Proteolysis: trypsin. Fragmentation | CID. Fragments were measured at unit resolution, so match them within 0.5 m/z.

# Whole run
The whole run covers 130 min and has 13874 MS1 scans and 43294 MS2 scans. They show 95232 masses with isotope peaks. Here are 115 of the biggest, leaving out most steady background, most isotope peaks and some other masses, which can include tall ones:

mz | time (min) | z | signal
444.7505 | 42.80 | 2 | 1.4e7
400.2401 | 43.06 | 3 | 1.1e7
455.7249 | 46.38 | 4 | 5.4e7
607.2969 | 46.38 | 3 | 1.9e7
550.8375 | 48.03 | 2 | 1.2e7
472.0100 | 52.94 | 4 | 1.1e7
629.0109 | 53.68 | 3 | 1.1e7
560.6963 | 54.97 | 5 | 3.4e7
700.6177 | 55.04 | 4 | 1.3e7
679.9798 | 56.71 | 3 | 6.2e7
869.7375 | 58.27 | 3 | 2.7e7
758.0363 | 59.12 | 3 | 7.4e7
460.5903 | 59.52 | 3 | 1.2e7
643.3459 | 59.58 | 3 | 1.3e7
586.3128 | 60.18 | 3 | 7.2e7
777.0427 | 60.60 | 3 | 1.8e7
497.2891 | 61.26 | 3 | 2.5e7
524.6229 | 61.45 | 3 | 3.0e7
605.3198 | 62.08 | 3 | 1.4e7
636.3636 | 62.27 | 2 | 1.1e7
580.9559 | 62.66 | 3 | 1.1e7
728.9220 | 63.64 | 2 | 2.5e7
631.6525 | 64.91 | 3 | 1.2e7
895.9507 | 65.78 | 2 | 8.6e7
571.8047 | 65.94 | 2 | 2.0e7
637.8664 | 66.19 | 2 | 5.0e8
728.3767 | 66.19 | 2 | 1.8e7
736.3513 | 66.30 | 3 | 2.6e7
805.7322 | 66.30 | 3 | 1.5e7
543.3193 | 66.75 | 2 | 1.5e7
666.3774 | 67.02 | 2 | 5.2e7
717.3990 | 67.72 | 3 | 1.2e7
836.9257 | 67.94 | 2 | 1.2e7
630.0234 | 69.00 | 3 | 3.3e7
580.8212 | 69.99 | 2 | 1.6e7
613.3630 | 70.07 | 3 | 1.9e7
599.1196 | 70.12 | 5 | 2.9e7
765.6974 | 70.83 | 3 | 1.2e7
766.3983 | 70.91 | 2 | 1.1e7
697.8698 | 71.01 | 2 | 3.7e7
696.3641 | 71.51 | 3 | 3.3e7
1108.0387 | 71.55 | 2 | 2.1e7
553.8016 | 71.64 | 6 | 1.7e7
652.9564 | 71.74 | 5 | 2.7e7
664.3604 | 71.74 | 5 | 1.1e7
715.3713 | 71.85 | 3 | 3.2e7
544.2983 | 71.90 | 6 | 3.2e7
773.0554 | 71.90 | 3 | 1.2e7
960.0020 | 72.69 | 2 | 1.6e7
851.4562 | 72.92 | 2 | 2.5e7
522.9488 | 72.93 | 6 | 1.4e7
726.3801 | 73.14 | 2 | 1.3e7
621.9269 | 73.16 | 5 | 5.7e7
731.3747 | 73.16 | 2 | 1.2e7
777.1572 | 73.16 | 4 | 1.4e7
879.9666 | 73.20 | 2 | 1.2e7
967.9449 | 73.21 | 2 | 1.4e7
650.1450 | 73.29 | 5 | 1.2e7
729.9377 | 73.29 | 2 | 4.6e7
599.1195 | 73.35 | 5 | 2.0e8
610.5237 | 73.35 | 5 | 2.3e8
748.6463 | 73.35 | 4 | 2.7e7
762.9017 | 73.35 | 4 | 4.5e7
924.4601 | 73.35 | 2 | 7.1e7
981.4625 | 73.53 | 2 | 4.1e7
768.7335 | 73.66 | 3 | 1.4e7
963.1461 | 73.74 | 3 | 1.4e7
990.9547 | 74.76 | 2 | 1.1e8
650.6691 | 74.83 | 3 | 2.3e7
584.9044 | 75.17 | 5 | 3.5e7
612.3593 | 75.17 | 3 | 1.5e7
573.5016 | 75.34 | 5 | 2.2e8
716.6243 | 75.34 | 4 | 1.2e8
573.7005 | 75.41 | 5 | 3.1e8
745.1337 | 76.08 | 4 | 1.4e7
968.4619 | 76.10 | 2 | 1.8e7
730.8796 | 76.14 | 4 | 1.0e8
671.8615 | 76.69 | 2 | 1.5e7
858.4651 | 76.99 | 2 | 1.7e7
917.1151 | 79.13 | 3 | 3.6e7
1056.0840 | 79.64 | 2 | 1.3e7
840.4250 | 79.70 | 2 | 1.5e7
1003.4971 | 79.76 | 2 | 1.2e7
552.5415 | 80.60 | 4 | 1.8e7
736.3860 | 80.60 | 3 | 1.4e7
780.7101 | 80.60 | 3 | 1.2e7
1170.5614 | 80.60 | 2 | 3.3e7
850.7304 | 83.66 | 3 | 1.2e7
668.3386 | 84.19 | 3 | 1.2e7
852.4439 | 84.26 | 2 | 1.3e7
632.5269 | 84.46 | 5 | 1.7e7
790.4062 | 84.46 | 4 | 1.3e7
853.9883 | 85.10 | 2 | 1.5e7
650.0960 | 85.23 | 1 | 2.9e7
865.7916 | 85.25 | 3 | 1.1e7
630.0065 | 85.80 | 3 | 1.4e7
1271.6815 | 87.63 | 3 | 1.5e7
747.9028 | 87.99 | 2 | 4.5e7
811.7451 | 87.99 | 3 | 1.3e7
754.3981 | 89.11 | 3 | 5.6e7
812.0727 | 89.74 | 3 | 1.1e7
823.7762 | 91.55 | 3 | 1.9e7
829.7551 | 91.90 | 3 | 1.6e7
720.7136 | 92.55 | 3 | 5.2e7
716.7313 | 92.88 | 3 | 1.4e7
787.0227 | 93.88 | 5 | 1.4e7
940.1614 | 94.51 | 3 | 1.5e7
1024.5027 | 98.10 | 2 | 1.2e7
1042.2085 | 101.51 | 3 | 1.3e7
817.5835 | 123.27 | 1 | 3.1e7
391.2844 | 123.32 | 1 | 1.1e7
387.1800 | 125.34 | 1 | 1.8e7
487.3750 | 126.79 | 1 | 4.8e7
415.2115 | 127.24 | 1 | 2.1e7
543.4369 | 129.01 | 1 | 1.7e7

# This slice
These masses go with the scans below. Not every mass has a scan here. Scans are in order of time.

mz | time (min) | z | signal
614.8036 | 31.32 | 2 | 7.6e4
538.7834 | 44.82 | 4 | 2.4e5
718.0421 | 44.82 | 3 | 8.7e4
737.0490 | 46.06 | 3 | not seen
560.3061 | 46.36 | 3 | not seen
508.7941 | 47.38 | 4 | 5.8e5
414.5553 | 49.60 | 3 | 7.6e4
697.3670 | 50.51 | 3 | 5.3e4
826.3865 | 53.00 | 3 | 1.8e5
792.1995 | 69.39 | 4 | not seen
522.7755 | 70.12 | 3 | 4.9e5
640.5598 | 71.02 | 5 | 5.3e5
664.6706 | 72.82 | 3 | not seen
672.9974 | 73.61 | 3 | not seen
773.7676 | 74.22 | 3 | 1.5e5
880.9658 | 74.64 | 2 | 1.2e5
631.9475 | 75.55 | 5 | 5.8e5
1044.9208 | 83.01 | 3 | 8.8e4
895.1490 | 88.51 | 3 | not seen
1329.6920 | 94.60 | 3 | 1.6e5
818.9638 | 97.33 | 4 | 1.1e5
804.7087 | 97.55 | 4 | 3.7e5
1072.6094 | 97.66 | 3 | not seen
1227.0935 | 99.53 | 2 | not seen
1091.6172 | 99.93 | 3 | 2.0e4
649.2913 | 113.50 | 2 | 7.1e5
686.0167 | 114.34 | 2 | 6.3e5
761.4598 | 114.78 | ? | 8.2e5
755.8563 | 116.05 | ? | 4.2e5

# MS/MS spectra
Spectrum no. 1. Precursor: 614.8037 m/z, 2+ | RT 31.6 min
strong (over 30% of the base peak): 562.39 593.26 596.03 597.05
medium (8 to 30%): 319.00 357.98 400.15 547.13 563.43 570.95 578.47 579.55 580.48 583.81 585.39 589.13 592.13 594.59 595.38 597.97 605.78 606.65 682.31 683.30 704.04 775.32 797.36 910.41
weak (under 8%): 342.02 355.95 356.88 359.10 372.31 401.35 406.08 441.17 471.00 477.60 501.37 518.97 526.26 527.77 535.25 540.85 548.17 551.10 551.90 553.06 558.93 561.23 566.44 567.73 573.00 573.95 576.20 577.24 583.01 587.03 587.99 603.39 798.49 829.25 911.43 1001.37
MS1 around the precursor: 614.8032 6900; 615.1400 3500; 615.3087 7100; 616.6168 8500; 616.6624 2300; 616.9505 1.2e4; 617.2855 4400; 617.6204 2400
Peak labels: {"400.15": "y4", "585.39": "y6 +NA", "682.31": "y7 +P", "797.36": "y8 +D", "910.41": "y9 +L", "319.00": "b2 +(cam)-TC(cam)", "547.13": "b4 +LD", "829.25": "b7 +PNA", "605.78": "prec-H2O^2+", "548.17": "b4 isotope", "798.49": "y8 isotope", "911.43": "y9 isotope"}
Best match: (cam)-TC(cam)LDPNAPGVK
Match confidence: 40%

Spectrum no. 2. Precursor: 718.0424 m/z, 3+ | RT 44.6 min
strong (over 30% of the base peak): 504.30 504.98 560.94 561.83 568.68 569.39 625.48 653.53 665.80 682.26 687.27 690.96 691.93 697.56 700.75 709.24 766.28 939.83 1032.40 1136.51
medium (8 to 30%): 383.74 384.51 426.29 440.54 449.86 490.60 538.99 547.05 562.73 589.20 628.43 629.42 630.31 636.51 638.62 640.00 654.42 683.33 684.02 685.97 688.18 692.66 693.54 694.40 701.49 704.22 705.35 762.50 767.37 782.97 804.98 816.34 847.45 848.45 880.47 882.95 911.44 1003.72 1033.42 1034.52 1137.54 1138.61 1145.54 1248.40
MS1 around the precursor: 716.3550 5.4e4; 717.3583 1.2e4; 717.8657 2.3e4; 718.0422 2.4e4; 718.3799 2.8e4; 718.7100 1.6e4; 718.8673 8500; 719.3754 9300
Peak labels: {"687.27": "y7", "847.45": "y8 +C(cam)", "1032.40": "y10 +GQ", "1145.54": "y11 +I", "762.50": "y14^2+ +HIQ", "629.42": "b5", "766.28": "b6 +H", "383.74": "b6^2+", "504.30": "b8^2+ +IQ", "560.94": "b9^2+ +I", "653.53": "b11^2+ +GQ", "882.95": "b15^2+", "939.83": "b16^2+ +I", "1003.72": "b18^2+ +GA", "589.20": "b10^2+ or b15^3+", "688.18": "y7 isotope", "1033.42": "y10 isotope"}
Best match: MREIVHIQIGQC(cam)GNQIGAK
Match confidence: 99%

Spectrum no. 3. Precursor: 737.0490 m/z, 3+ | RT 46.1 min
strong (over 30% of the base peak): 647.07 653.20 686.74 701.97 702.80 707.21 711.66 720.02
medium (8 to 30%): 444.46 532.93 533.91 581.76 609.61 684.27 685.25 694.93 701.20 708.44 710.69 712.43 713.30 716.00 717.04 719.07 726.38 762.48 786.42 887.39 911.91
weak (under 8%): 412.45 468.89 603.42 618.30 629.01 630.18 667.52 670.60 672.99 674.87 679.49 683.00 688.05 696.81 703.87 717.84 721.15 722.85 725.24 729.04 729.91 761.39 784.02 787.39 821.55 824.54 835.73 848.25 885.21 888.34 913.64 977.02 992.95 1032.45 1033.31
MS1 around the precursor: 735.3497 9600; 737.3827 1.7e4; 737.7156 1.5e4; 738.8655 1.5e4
Peak labels: nothing assigned
Best match: no peptide assigned

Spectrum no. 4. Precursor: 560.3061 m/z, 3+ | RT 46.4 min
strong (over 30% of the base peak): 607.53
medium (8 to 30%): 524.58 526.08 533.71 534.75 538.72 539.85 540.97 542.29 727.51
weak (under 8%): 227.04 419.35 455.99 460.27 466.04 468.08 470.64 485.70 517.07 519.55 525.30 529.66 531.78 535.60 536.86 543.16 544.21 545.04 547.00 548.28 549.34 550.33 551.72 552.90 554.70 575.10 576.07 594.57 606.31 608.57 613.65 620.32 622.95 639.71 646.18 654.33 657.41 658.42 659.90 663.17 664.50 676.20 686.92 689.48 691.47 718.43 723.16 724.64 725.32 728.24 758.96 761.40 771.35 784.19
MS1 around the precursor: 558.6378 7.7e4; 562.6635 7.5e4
Peak labels: nothing assigned
Best match: not identified

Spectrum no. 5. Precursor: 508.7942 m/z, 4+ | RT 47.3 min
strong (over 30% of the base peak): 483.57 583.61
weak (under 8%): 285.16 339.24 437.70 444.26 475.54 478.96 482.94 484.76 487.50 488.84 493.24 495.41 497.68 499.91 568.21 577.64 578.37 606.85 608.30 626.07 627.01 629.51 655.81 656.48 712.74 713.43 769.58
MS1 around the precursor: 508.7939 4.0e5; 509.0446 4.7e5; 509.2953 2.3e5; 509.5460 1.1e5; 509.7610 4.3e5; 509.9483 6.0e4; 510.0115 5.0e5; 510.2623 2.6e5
Peak labels: {"655.81": "y11^2+", "712.74": "y12^2+ +N", "583.61": "y15^3+ +PLL", "626.07": "y16^3+ +K"}
Best match: (cam)-VKPLLNSIRHEDELLAK
Match confidence: 80%
Next best: VK(cam)PLLNSIRHEDELLAK, probability 5%
The fragments leave the site open.

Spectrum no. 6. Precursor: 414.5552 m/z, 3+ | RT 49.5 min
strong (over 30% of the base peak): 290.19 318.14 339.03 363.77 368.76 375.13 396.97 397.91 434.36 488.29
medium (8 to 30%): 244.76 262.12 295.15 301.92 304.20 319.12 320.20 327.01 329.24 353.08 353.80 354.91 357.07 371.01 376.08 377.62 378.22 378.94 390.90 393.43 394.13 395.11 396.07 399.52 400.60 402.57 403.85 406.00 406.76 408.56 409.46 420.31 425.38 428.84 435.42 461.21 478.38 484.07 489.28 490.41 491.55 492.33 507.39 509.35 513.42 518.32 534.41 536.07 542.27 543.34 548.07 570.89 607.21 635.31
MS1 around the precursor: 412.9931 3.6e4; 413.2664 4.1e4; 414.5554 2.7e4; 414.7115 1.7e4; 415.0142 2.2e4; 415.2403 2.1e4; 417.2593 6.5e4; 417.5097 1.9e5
Peak labels: {"262.12": "y2 +DK", "375.13": "y3 +L", "488.29": "y4 +L", "635.31": "y5 +F", "318.14": "y5^2+", "353.80": "y6^2+ +A", "513.42": "y8^2+ +RY", "570.89": "y9^2+ +D", "536.07": "b4", "607.21": "b5 +A", "304.20": "b5^2+", "377.62": "b6^2+ +F", "434.36": "b7^2+ +L", "376.08": "y3 isotope", "489.28": "y4 isotope"}
Best match: TDRYAFLLDK
Match confidence: 99%

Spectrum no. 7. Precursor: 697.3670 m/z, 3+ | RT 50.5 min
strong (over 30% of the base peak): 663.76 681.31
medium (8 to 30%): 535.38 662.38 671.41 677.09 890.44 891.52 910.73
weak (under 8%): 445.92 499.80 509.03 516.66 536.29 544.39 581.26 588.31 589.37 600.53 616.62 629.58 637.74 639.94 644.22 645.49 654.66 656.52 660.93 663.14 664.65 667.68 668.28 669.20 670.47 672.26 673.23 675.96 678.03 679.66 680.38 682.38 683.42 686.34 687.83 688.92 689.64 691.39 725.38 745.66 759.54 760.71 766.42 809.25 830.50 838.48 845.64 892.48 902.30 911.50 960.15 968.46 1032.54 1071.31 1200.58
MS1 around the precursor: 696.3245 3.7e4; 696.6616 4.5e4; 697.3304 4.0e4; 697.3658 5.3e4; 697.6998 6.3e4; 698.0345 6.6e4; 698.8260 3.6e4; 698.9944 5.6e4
Peak labels: {"581.26": "y5", "890.44": "y8 +PVI", "910.73": "y17^2+", "1200.58": "b11", "535.38": "b10-H2O^2+", "891.52": "y8 isotope"}
Best match: (cam)-VNC(cam)EGQGLTALPVIPAHTR
Match confidence: 35%

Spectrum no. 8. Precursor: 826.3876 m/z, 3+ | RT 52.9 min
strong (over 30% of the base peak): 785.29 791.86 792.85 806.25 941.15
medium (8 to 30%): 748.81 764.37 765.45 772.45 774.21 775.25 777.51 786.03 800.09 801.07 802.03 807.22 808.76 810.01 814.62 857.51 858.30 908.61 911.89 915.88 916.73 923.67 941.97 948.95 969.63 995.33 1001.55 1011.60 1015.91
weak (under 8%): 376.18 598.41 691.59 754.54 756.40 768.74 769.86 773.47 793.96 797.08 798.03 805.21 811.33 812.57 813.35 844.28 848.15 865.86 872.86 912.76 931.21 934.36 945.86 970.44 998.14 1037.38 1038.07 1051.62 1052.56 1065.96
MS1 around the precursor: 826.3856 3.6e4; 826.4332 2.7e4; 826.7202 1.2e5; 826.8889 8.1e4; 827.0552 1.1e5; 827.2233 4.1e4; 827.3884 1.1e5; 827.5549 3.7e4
Peak labels: {"376.18": "y3 +NSR", "764.37": "y6 +FQI", "934.36": "y8 +GI", "777.51": "b6", "772.45": "b13^2+", "801.07": "b14^2+ +G", "857.51": "b15^2+ +I", "995.33": "b17^2+ +FQ", "1051.62": "b18^2+ +I", "791.86": "b14-H2O^2+", "765.45": "y6 isotope"}
Best match: (cam)-ATNYNRGDQSTDYGIFQINSR
Match confidence: 25%

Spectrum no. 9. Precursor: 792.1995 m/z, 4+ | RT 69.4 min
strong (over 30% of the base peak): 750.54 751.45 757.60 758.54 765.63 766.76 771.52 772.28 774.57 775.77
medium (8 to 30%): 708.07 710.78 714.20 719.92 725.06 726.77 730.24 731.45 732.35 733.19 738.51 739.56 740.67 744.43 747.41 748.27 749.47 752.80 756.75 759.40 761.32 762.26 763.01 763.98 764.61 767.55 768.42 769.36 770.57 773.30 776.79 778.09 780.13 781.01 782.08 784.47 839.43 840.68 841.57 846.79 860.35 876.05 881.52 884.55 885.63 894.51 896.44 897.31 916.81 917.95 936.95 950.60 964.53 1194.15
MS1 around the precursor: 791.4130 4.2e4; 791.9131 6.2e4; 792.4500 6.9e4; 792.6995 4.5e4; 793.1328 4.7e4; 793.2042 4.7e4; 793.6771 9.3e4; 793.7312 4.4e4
Peak labels: nothing assigned
Best match: unidentified

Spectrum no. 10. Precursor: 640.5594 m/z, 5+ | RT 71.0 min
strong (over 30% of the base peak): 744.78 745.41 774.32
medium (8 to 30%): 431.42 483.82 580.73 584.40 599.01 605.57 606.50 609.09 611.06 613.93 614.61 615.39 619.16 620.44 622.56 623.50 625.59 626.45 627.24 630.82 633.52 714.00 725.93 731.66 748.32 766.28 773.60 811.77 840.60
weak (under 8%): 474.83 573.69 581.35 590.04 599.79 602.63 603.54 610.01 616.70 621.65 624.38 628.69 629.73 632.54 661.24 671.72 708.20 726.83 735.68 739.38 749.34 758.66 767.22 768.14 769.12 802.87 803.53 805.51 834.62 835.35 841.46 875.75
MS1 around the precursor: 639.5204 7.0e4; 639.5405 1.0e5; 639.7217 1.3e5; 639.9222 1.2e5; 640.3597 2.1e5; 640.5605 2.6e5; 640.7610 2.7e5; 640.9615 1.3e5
Peak labels: nothing assigned
Best match: no confident match

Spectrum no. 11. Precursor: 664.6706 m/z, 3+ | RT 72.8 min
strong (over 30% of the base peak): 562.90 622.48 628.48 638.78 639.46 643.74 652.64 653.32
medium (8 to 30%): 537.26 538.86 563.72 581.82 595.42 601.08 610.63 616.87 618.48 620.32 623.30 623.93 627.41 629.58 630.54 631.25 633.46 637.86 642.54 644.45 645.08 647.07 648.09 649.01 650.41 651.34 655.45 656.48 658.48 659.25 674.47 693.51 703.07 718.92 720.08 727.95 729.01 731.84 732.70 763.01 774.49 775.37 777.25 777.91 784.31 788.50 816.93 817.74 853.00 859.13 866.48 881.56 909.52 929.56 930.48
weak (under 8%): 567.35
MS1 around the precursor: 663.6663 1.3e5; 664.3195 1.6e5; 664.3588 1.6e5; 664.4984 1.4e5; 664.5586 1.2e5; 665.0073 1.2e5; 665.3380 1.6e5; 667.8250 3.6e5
Peak labels: {"538.86": "y9^2+", "774.49": "y13^2+", "881.56": "y15^2+ +TL", "567.35": "b10^2+", "731.84": "b13^2+ +TVE", "853.00": "b15^2+ +EL", "909.52": "b16^2+ +L"}
Best match: (ac)-TSTLDLDKGC(cam)TVEELLR
Match confidence: 90%

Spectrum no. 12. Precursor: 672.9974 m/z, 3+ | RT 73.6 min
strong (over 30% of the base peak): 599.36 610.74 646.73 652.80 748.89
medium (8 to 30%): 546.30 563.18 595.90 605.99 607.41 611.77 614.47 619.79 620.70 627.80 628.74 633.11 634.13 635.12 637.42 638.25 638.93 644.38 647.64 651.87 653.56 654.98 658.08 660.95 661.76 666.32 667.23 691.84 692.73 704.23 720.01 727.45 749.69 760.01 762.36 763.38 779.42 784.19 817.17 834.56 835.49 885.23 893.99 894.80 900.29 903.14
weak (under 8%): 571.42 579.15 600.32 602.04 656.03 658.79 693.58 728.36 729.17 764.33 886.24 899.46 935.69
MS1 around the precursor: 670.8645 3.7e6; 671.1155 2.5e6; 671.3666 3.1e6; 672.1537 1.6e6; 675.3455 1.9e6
Peak labels: {"579.15": "y4", "666.32": "y5 +S", "779.42": "y6 +I", "834.56": "y14^2+", "546.30": "b9^2+", "619.79": "b10^2+ +F", "720.01": "b12^2+ +IS", "610.74": "b10-H2O^2+"}
Best match: (cam)-YEGGRELNDFISYLQR
Match confidence: 30%

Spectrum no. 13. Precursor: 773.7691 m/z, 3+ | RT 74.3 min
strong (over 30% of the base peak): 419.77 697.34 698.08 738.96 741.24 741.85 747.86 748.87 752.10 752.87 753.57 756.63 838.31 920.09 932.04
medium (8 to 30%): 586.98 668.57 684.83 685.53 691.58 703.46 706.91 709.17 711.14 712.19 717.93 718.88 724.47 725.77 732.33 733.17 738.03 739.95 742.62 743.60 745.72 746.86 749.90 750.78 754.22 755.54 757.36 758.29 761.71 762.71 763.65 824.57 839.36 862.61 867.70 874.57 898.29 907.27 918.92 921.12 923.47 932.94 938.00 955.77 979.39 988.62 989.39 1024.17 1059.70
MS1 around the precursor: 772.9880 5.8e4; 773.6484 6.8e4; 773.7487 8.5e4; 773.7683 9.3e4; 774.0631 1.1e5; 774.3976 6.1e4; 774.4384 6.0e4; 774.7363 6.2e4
Peak labels: {"419.77": "y7^2+", "938.00": "y17^2+", "684.83": "b13^2+", "741.85": "b14^2+ +I", "724.47": "y6-NH3", "838.31": "y7 or b16^2+"}
Best match: ESEVLIGNLGDKLIPPQDILR
Match confidence: 90%

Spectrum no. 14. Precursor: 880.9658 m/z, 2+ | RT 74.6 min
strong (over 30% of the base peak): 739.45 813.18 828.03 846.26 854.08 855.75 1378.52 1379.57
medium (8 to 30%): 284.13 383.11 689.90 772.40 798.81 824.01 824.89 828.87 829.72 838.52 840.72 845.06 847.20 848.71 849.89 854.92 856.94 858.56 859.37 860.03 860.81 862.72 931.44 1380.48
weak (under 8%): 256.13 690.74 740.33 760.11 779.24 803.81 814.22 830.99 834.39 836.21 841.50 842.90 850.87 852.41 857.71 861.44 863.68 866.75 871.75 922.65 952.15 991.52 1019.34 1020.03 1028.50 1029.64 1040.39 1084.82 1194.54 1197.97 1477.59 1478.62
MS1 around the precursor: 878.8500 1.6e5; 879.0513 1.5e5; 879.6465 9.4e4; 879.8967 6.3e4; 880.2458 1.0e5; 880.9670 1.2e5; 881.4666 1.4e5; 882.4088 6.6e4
Peak labels: nothing assigned
Best match: none found

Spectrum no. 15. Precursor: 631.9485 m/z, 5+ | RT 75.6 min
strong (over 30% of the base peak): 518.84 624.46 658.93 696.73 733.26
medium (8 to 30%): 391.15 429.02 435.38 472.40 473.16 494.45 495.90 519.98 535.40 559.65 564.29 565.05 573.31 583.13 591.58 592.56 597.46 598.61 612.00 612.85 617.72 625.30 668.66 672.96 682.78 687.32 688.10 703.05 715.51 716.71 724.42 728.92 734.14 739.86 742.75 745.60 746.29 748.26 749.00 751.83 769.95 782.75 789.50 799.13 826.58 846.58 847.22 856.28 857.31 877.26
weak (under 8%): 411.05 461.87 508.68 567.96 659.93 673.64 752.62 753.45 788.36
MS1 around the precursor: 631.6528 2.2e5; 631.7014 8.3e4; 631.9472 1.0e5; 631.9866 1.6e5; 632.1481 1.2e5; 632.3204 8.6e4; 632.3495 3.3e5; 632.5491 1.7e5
Peak labels: {"658.93": "y18^3+", "696.73": "y19^3+ +L", "788.36": "y21^3+ +QF", "461.87": "b10^2+", "733.26": "b15^2+"}
Best match: IIALGPTGAQFLSPVIVEIPHFASHGRGDR
Match confidence: 90%

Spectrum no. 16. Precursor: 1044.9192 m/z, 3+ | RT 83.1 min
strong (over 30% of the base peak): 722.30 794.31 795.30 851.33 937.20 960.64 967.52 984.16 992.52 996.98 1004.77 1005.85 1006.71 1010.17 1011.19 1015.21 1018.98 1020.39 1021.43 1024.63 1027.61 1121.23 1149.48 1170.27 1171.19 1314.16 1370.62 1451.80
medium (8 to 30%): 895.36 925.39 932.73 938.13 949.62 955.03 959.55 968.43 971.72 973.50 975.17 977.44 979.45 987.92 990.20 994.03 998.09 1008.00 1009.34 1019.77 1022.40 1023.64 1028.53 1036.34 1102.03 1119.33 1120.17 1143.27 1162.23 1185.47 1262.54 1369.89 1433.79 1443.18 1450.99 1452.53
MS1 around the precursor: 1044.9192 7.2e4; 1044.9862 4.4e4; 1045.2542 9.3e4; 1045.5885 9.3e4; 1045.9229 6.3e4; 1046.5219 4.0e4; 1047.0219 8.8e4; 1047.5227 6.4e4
Peak labels: {"794.31": "y7", "895.36": "y8 +T", "967.52": "y18^2+", "851.33": "b15^2+", "1006.71": "b18^2+ +PTL", "1170.27": "b21^2+ +LLT", "1369.89": "b25^2+", "1451.80": "b26^2+ +Y", "795.30": "y7 isotope"}
Best match: (cam)-VYLFLQPKGPQALSTPTLLLTGTQLYGR
Match confidence: 35%

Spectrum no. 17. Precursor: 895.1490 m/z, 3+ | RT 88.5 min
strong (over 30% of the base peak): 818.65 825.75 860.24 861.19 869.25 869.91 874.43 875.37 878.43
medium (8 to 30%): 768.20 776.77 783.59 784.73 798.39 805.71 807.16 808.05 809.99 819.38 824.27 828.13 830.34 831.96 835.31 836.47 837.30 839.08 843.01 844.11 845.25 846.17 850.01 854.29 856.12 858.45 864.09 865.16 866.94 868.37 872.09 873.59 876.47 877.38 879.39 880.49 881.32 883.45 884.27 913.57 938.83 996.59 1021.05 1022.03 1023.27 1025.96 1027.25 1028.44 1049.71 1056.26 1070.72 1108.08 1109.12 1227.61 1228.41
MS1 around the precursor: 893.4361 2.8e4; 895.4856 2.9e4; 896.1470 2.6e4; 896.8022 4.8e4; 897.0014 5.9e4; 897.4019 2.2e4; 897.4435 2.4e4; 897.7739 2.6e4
Peak labels: nothing assigned
Best match: no confident match

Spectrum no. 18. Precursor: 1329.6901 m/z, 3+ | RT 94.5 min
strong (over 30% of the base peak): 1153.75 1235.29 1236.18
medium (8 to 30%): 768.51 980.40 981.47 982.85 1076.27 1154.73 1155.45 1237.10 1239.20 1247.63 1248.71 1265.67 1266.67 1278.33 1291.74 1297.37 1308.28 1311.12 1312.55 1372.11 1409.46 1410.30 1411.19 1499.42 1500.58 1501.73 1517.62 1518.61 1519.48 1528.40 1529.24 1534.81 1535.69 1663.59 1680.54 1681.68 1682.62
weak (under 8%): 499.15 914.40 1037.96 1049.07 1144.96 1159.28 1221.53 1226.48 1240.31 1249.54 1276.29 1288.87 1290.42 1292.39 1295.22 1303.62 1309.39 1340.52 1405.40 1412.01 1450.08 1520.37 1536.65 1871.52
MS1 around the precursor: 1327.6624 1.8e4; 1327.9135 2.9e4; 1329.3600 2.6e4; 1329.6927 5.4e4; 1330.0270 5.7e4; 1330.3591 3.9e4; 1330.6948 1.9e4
Peak labels: {"499.15": "y5", "980.40": "y10", "1534.81": "y15", "1153.75": "y22^2+", "1235.29": "y23^2+ +Y", "1291.74": "y24^2+ +I", "1528.40": "y29^2+", "1292.39": "b13", "1518.61": "b15 +LI", "1681.68": "b16 +Y", "1871.52": "b36^2+", "1517.62": "y15-NH3", "914.40": "b9-H2O", "1500.58": "b15-H2O", "1266.67": "b24-H2O^2+", "1663.59": "b16-H2O or y32-NH3^2+", "1501.73": "b15-H2O isotope", "1519.48": "b15 isotope", "1682.62": "b16 isotope"}
Best match: SWQTAASTVSASN(deam)LIYPIFVTDVPDDVQPIASLPGVAR
Match confidence: 40%
Next best: SWQTAASTVSASNLIYPIFVTDVPDDVQ(deam)PIASLPGVAR, probability 10%
The fragments leave the site open.

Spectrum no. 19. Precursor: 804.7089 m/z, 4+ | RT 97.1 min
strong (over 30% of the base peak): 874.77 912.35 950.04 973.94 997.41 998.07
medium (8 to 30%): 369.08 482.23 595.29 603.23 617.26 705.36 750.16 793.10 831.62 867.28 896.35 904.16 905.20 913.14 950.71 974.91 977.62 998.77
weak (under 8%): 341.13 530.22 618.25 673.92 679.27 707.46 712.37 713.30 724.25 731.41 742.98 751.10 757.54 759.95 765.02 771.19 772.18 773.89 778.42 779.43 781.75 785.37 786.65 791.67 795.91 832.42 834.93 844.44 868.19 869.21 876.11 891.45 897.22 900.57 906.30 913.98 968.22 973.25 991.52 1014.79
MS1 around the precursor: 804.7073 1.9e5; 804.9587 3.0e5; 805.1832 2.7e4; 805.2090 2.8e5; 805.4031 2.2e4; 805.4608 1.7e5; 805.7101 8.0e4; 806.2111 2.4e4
Peak labels: {"530.22": "y4", "617.26": "y5 +S", "844.44": "y8 +GAV", "904.16": "y18^2+", "603.23": "y18^3+", "750.16": "y23^3+", "793.10": "y24^3+ +E", "831.62": "y25^3+ +D", "874.77": "y26^3+ +E", "912.35": "y27^3+ +L", "950.04": "y28^3+ +L", "973.94": "y29^3+ +A", "997.41": "y30^3+ +A", "369.08": "b4", "482.23": "b5 +L", "595.29": "b6 +L", "896.35": "b28^3+", "867.28": "b17^2+ or b27^3+", "618.25": "y5 isotope"}
Best match: LLAALLEDEGGNGRPLLQAAKGLAGAVSELLR
Match confidence: 99%

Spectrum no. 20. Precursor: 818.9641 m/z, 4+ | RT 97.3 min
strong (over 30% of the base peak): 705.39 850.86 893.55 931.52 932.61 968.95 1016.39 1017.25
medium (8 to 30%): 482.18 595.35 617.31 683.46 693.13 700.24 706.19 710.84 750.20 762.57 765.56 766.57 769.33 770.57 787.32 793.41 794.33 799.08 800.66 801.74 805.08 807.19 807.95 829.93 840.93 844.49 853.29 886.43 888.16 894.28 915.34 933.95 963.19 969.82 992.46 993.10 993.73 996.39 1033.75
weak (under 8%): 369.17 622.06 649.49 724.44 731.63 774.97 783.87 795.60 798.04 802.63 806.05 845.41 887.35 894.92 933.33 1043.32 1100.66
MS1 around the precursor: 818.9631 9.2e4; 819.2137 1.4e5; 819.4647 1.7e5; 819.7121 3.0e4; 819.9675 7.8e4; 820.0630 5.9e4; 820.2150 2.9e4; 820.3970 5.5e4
Peak labels: {"617.31": "y5", "787.32": "y7 +AV", "844.49": "y8 +G", "622.06": "y18^3+", "750.20": "y22^3+", "850.86": "y25^3+ +DEG", "893.55": "y26^3+ +E", "968.95": "y28^3+ +LL", "1016.39": "y30^3+ +AA", "369.17": "b4", "482.18": "b5 +L", "595.35": "b6 +L", "724.44": "b7 +E", "705.39": "b14^2+", "853.29": "b26^3+", "1033.75": "b31^3+", "769.33": "y23^3+ or y7-H2O", "915.34": "y9 or b28^3+", "845.41": "y8 isotope"}
Best match: LLAALLEDEGGNGRPLLQAAK(cam)GLAGAVSELLR
Match confidence: 50%
Next best: LLAALLEDE(cam)GGNGRPLLQAAKGLAGAVSELLR, probability 5%; LLAALLED(cam)EGGNGRPLLQAAKGLAGAVSELLR, probability 5%
The fragments leave the site open.

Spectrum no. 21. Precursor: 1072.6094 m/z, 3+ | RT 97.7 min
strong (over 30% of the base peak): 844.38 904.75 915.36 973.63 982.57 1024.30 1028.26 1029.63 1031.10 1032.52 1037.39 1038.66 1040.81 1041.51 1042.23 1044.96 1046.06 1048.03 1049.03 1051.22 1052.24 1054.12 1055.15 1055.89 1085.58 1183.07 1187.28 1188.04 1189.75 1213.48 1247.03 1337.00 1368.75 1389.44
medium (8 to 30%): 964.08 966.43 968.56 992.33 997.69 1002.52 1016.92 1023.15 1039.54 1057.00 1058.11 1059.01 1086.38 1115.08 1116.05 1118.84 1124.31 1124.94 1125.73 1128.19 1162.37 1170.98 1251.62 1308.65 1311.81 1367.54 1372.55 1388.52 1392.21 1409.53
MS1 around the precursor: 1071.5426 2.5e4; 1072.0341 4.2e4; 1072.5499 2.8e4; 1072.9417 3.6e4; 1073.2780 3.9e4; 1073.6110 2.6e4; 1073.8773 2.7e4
Peak labels: {"844.38": "y8", "915.36": "y9 +A", "1028.26": "y10 +L", "1085.58": "y11 +G", "1213.48": "y12 +K", "1124.94": "y23^2+", "1247.03": "y25^2+ +DE", "1367.54": "y27^2+ +LE", "968.56": "b9", "1409.53": "b14", "966.43": "b19^2+"}
Best match: LLAALLEDEGGNGRPLLQAAKGLAGAVSELLR
Match confidence: 90%

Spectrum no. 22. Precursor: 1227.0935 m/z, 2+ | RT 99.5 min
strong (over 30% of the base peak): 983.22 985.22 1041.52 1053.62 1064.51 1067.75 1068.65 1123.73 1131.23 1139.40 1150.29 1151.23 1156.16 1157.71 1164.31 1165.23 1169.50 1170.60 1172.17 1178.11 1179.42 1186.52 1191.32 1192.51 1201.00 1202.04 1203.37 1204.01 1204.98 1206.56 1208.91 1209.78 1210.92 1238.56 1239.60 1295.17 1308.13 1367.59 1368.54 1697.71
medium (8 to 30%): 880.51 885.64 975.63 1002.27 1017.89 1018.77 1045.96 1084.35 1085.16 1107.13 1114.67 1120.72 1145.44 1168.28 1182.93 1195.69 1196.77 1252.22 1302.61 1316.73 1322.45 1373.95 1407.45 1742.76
Peak labels: {"1238.56": "y11", "1367.59": "y12 +E", "1041.52": "y20^2+"}
Best match: (cam)-GQEDGDVGDGVEGPVQEVLDLLR
Match confidence: 35%

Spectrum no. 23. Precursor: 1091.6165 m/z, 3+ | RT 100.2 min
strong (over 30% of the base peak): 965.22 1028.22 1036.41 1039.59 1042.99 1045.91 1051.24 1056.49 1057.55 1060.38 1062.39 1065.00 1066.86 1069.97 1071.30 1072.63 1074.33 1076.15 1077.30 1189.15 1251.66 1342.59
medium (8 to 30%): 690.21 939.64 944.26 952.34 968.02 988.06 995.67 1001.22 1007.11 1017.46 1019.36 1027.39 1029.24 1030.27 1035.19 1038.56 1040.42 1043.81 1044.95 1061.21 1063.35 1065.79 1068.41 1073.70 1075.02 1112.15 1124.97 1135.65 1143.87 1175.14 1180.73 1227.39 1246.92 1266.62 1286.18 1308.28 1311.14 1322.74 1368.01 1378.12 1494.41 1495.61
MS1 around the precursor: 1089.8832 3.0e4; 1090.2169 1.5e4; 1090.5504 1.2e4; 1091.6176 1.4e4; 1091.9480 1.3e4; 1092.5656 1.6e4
Peak labels: {"1124.97": "y23^2+", "1189.15": "y24^2+ +E", "1246.92": "y25^2+ +D", "1311.14": "y26^2+ +E", "1368.01": "y27^2+ +L", "1495.61": "y30^2+ +AAL", "1035.19": "y31^3+ +L"}
Best match: (cam)-LLAALLEDEGGNGRPLLQAAKGLAGAVSELLR
Match confidence: 35%

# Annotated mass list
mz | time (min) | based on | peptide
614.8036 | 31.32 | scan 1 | (cam)-TC(cam)LDPNAPGVK (only a guess)
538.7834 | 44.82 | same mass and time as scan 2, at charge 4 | MREIVHIQIGQC(cam)GNQIGAK
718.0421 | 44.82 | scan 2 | MREIVHIQIGQC(cam)GNQIGAK
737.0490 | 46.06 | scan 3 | unlabelled
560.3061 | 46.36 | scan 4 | unlabelled
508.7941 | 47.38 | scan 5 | (cam)-VKPLLNSIRHEDELLAK (site uncertain)
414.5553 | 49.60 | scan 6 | TDRYAFLLDK
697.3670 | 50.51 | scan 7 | (cam)-VNC(cam)EGQGLTALPVIPAHTR (only a guess)
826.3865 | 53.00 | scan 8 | (cam)-ATNYNRGDQSTDYGIFQINSR (only a guess)
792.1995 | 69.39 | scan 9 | unlabelled
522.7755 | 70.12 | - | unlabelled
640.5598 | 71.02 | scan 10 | unlabelled
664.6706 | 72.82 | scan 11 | (ac)-TSTLDLDKGC(cam)TVEELLR
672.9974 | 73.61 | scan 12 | (cam)-YEGGRELNDFISYLQR (only a guess)
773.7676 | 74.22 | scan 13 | ESEVLIGNLGDKLIPPQDILR
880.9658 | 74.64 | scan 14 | unlabelled
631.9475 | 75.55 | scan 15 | IIALGPTGAQFLSPVIVEIPHFASHGRGDR
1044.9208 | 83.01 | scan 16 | (cam)-VYLFLQPKGPQALSTPTLLLTGTQLYGR (only a guess)
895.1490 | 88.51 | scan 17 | unlabelled
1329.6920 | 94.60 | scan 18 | SWQTAASTVSASN(deam)LIYPIFVTDVPDDVQPIASLPGVAR (only a guess)
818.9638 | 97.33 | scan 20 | LLAALLEDEGGNGRPLLQAAK(cam)GLAGAVSELLR (only a guess)
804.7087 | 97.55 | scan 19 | LLAALLEDEGGNGRPLLQAAKGLAGAVSELLR
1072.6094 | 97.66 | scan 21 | LLAALLEDEGGNGRPLLQAAKGLAGAVSELLR
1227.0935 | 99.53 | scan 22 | (cam)-GQEDGDVGDGVEGPVQEVLDLLR (only a guess)
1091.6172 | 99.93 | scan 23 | (cam)-LLAALLEDEGGNGRPLLQAAKGLAGAVSELLR (only a guess)
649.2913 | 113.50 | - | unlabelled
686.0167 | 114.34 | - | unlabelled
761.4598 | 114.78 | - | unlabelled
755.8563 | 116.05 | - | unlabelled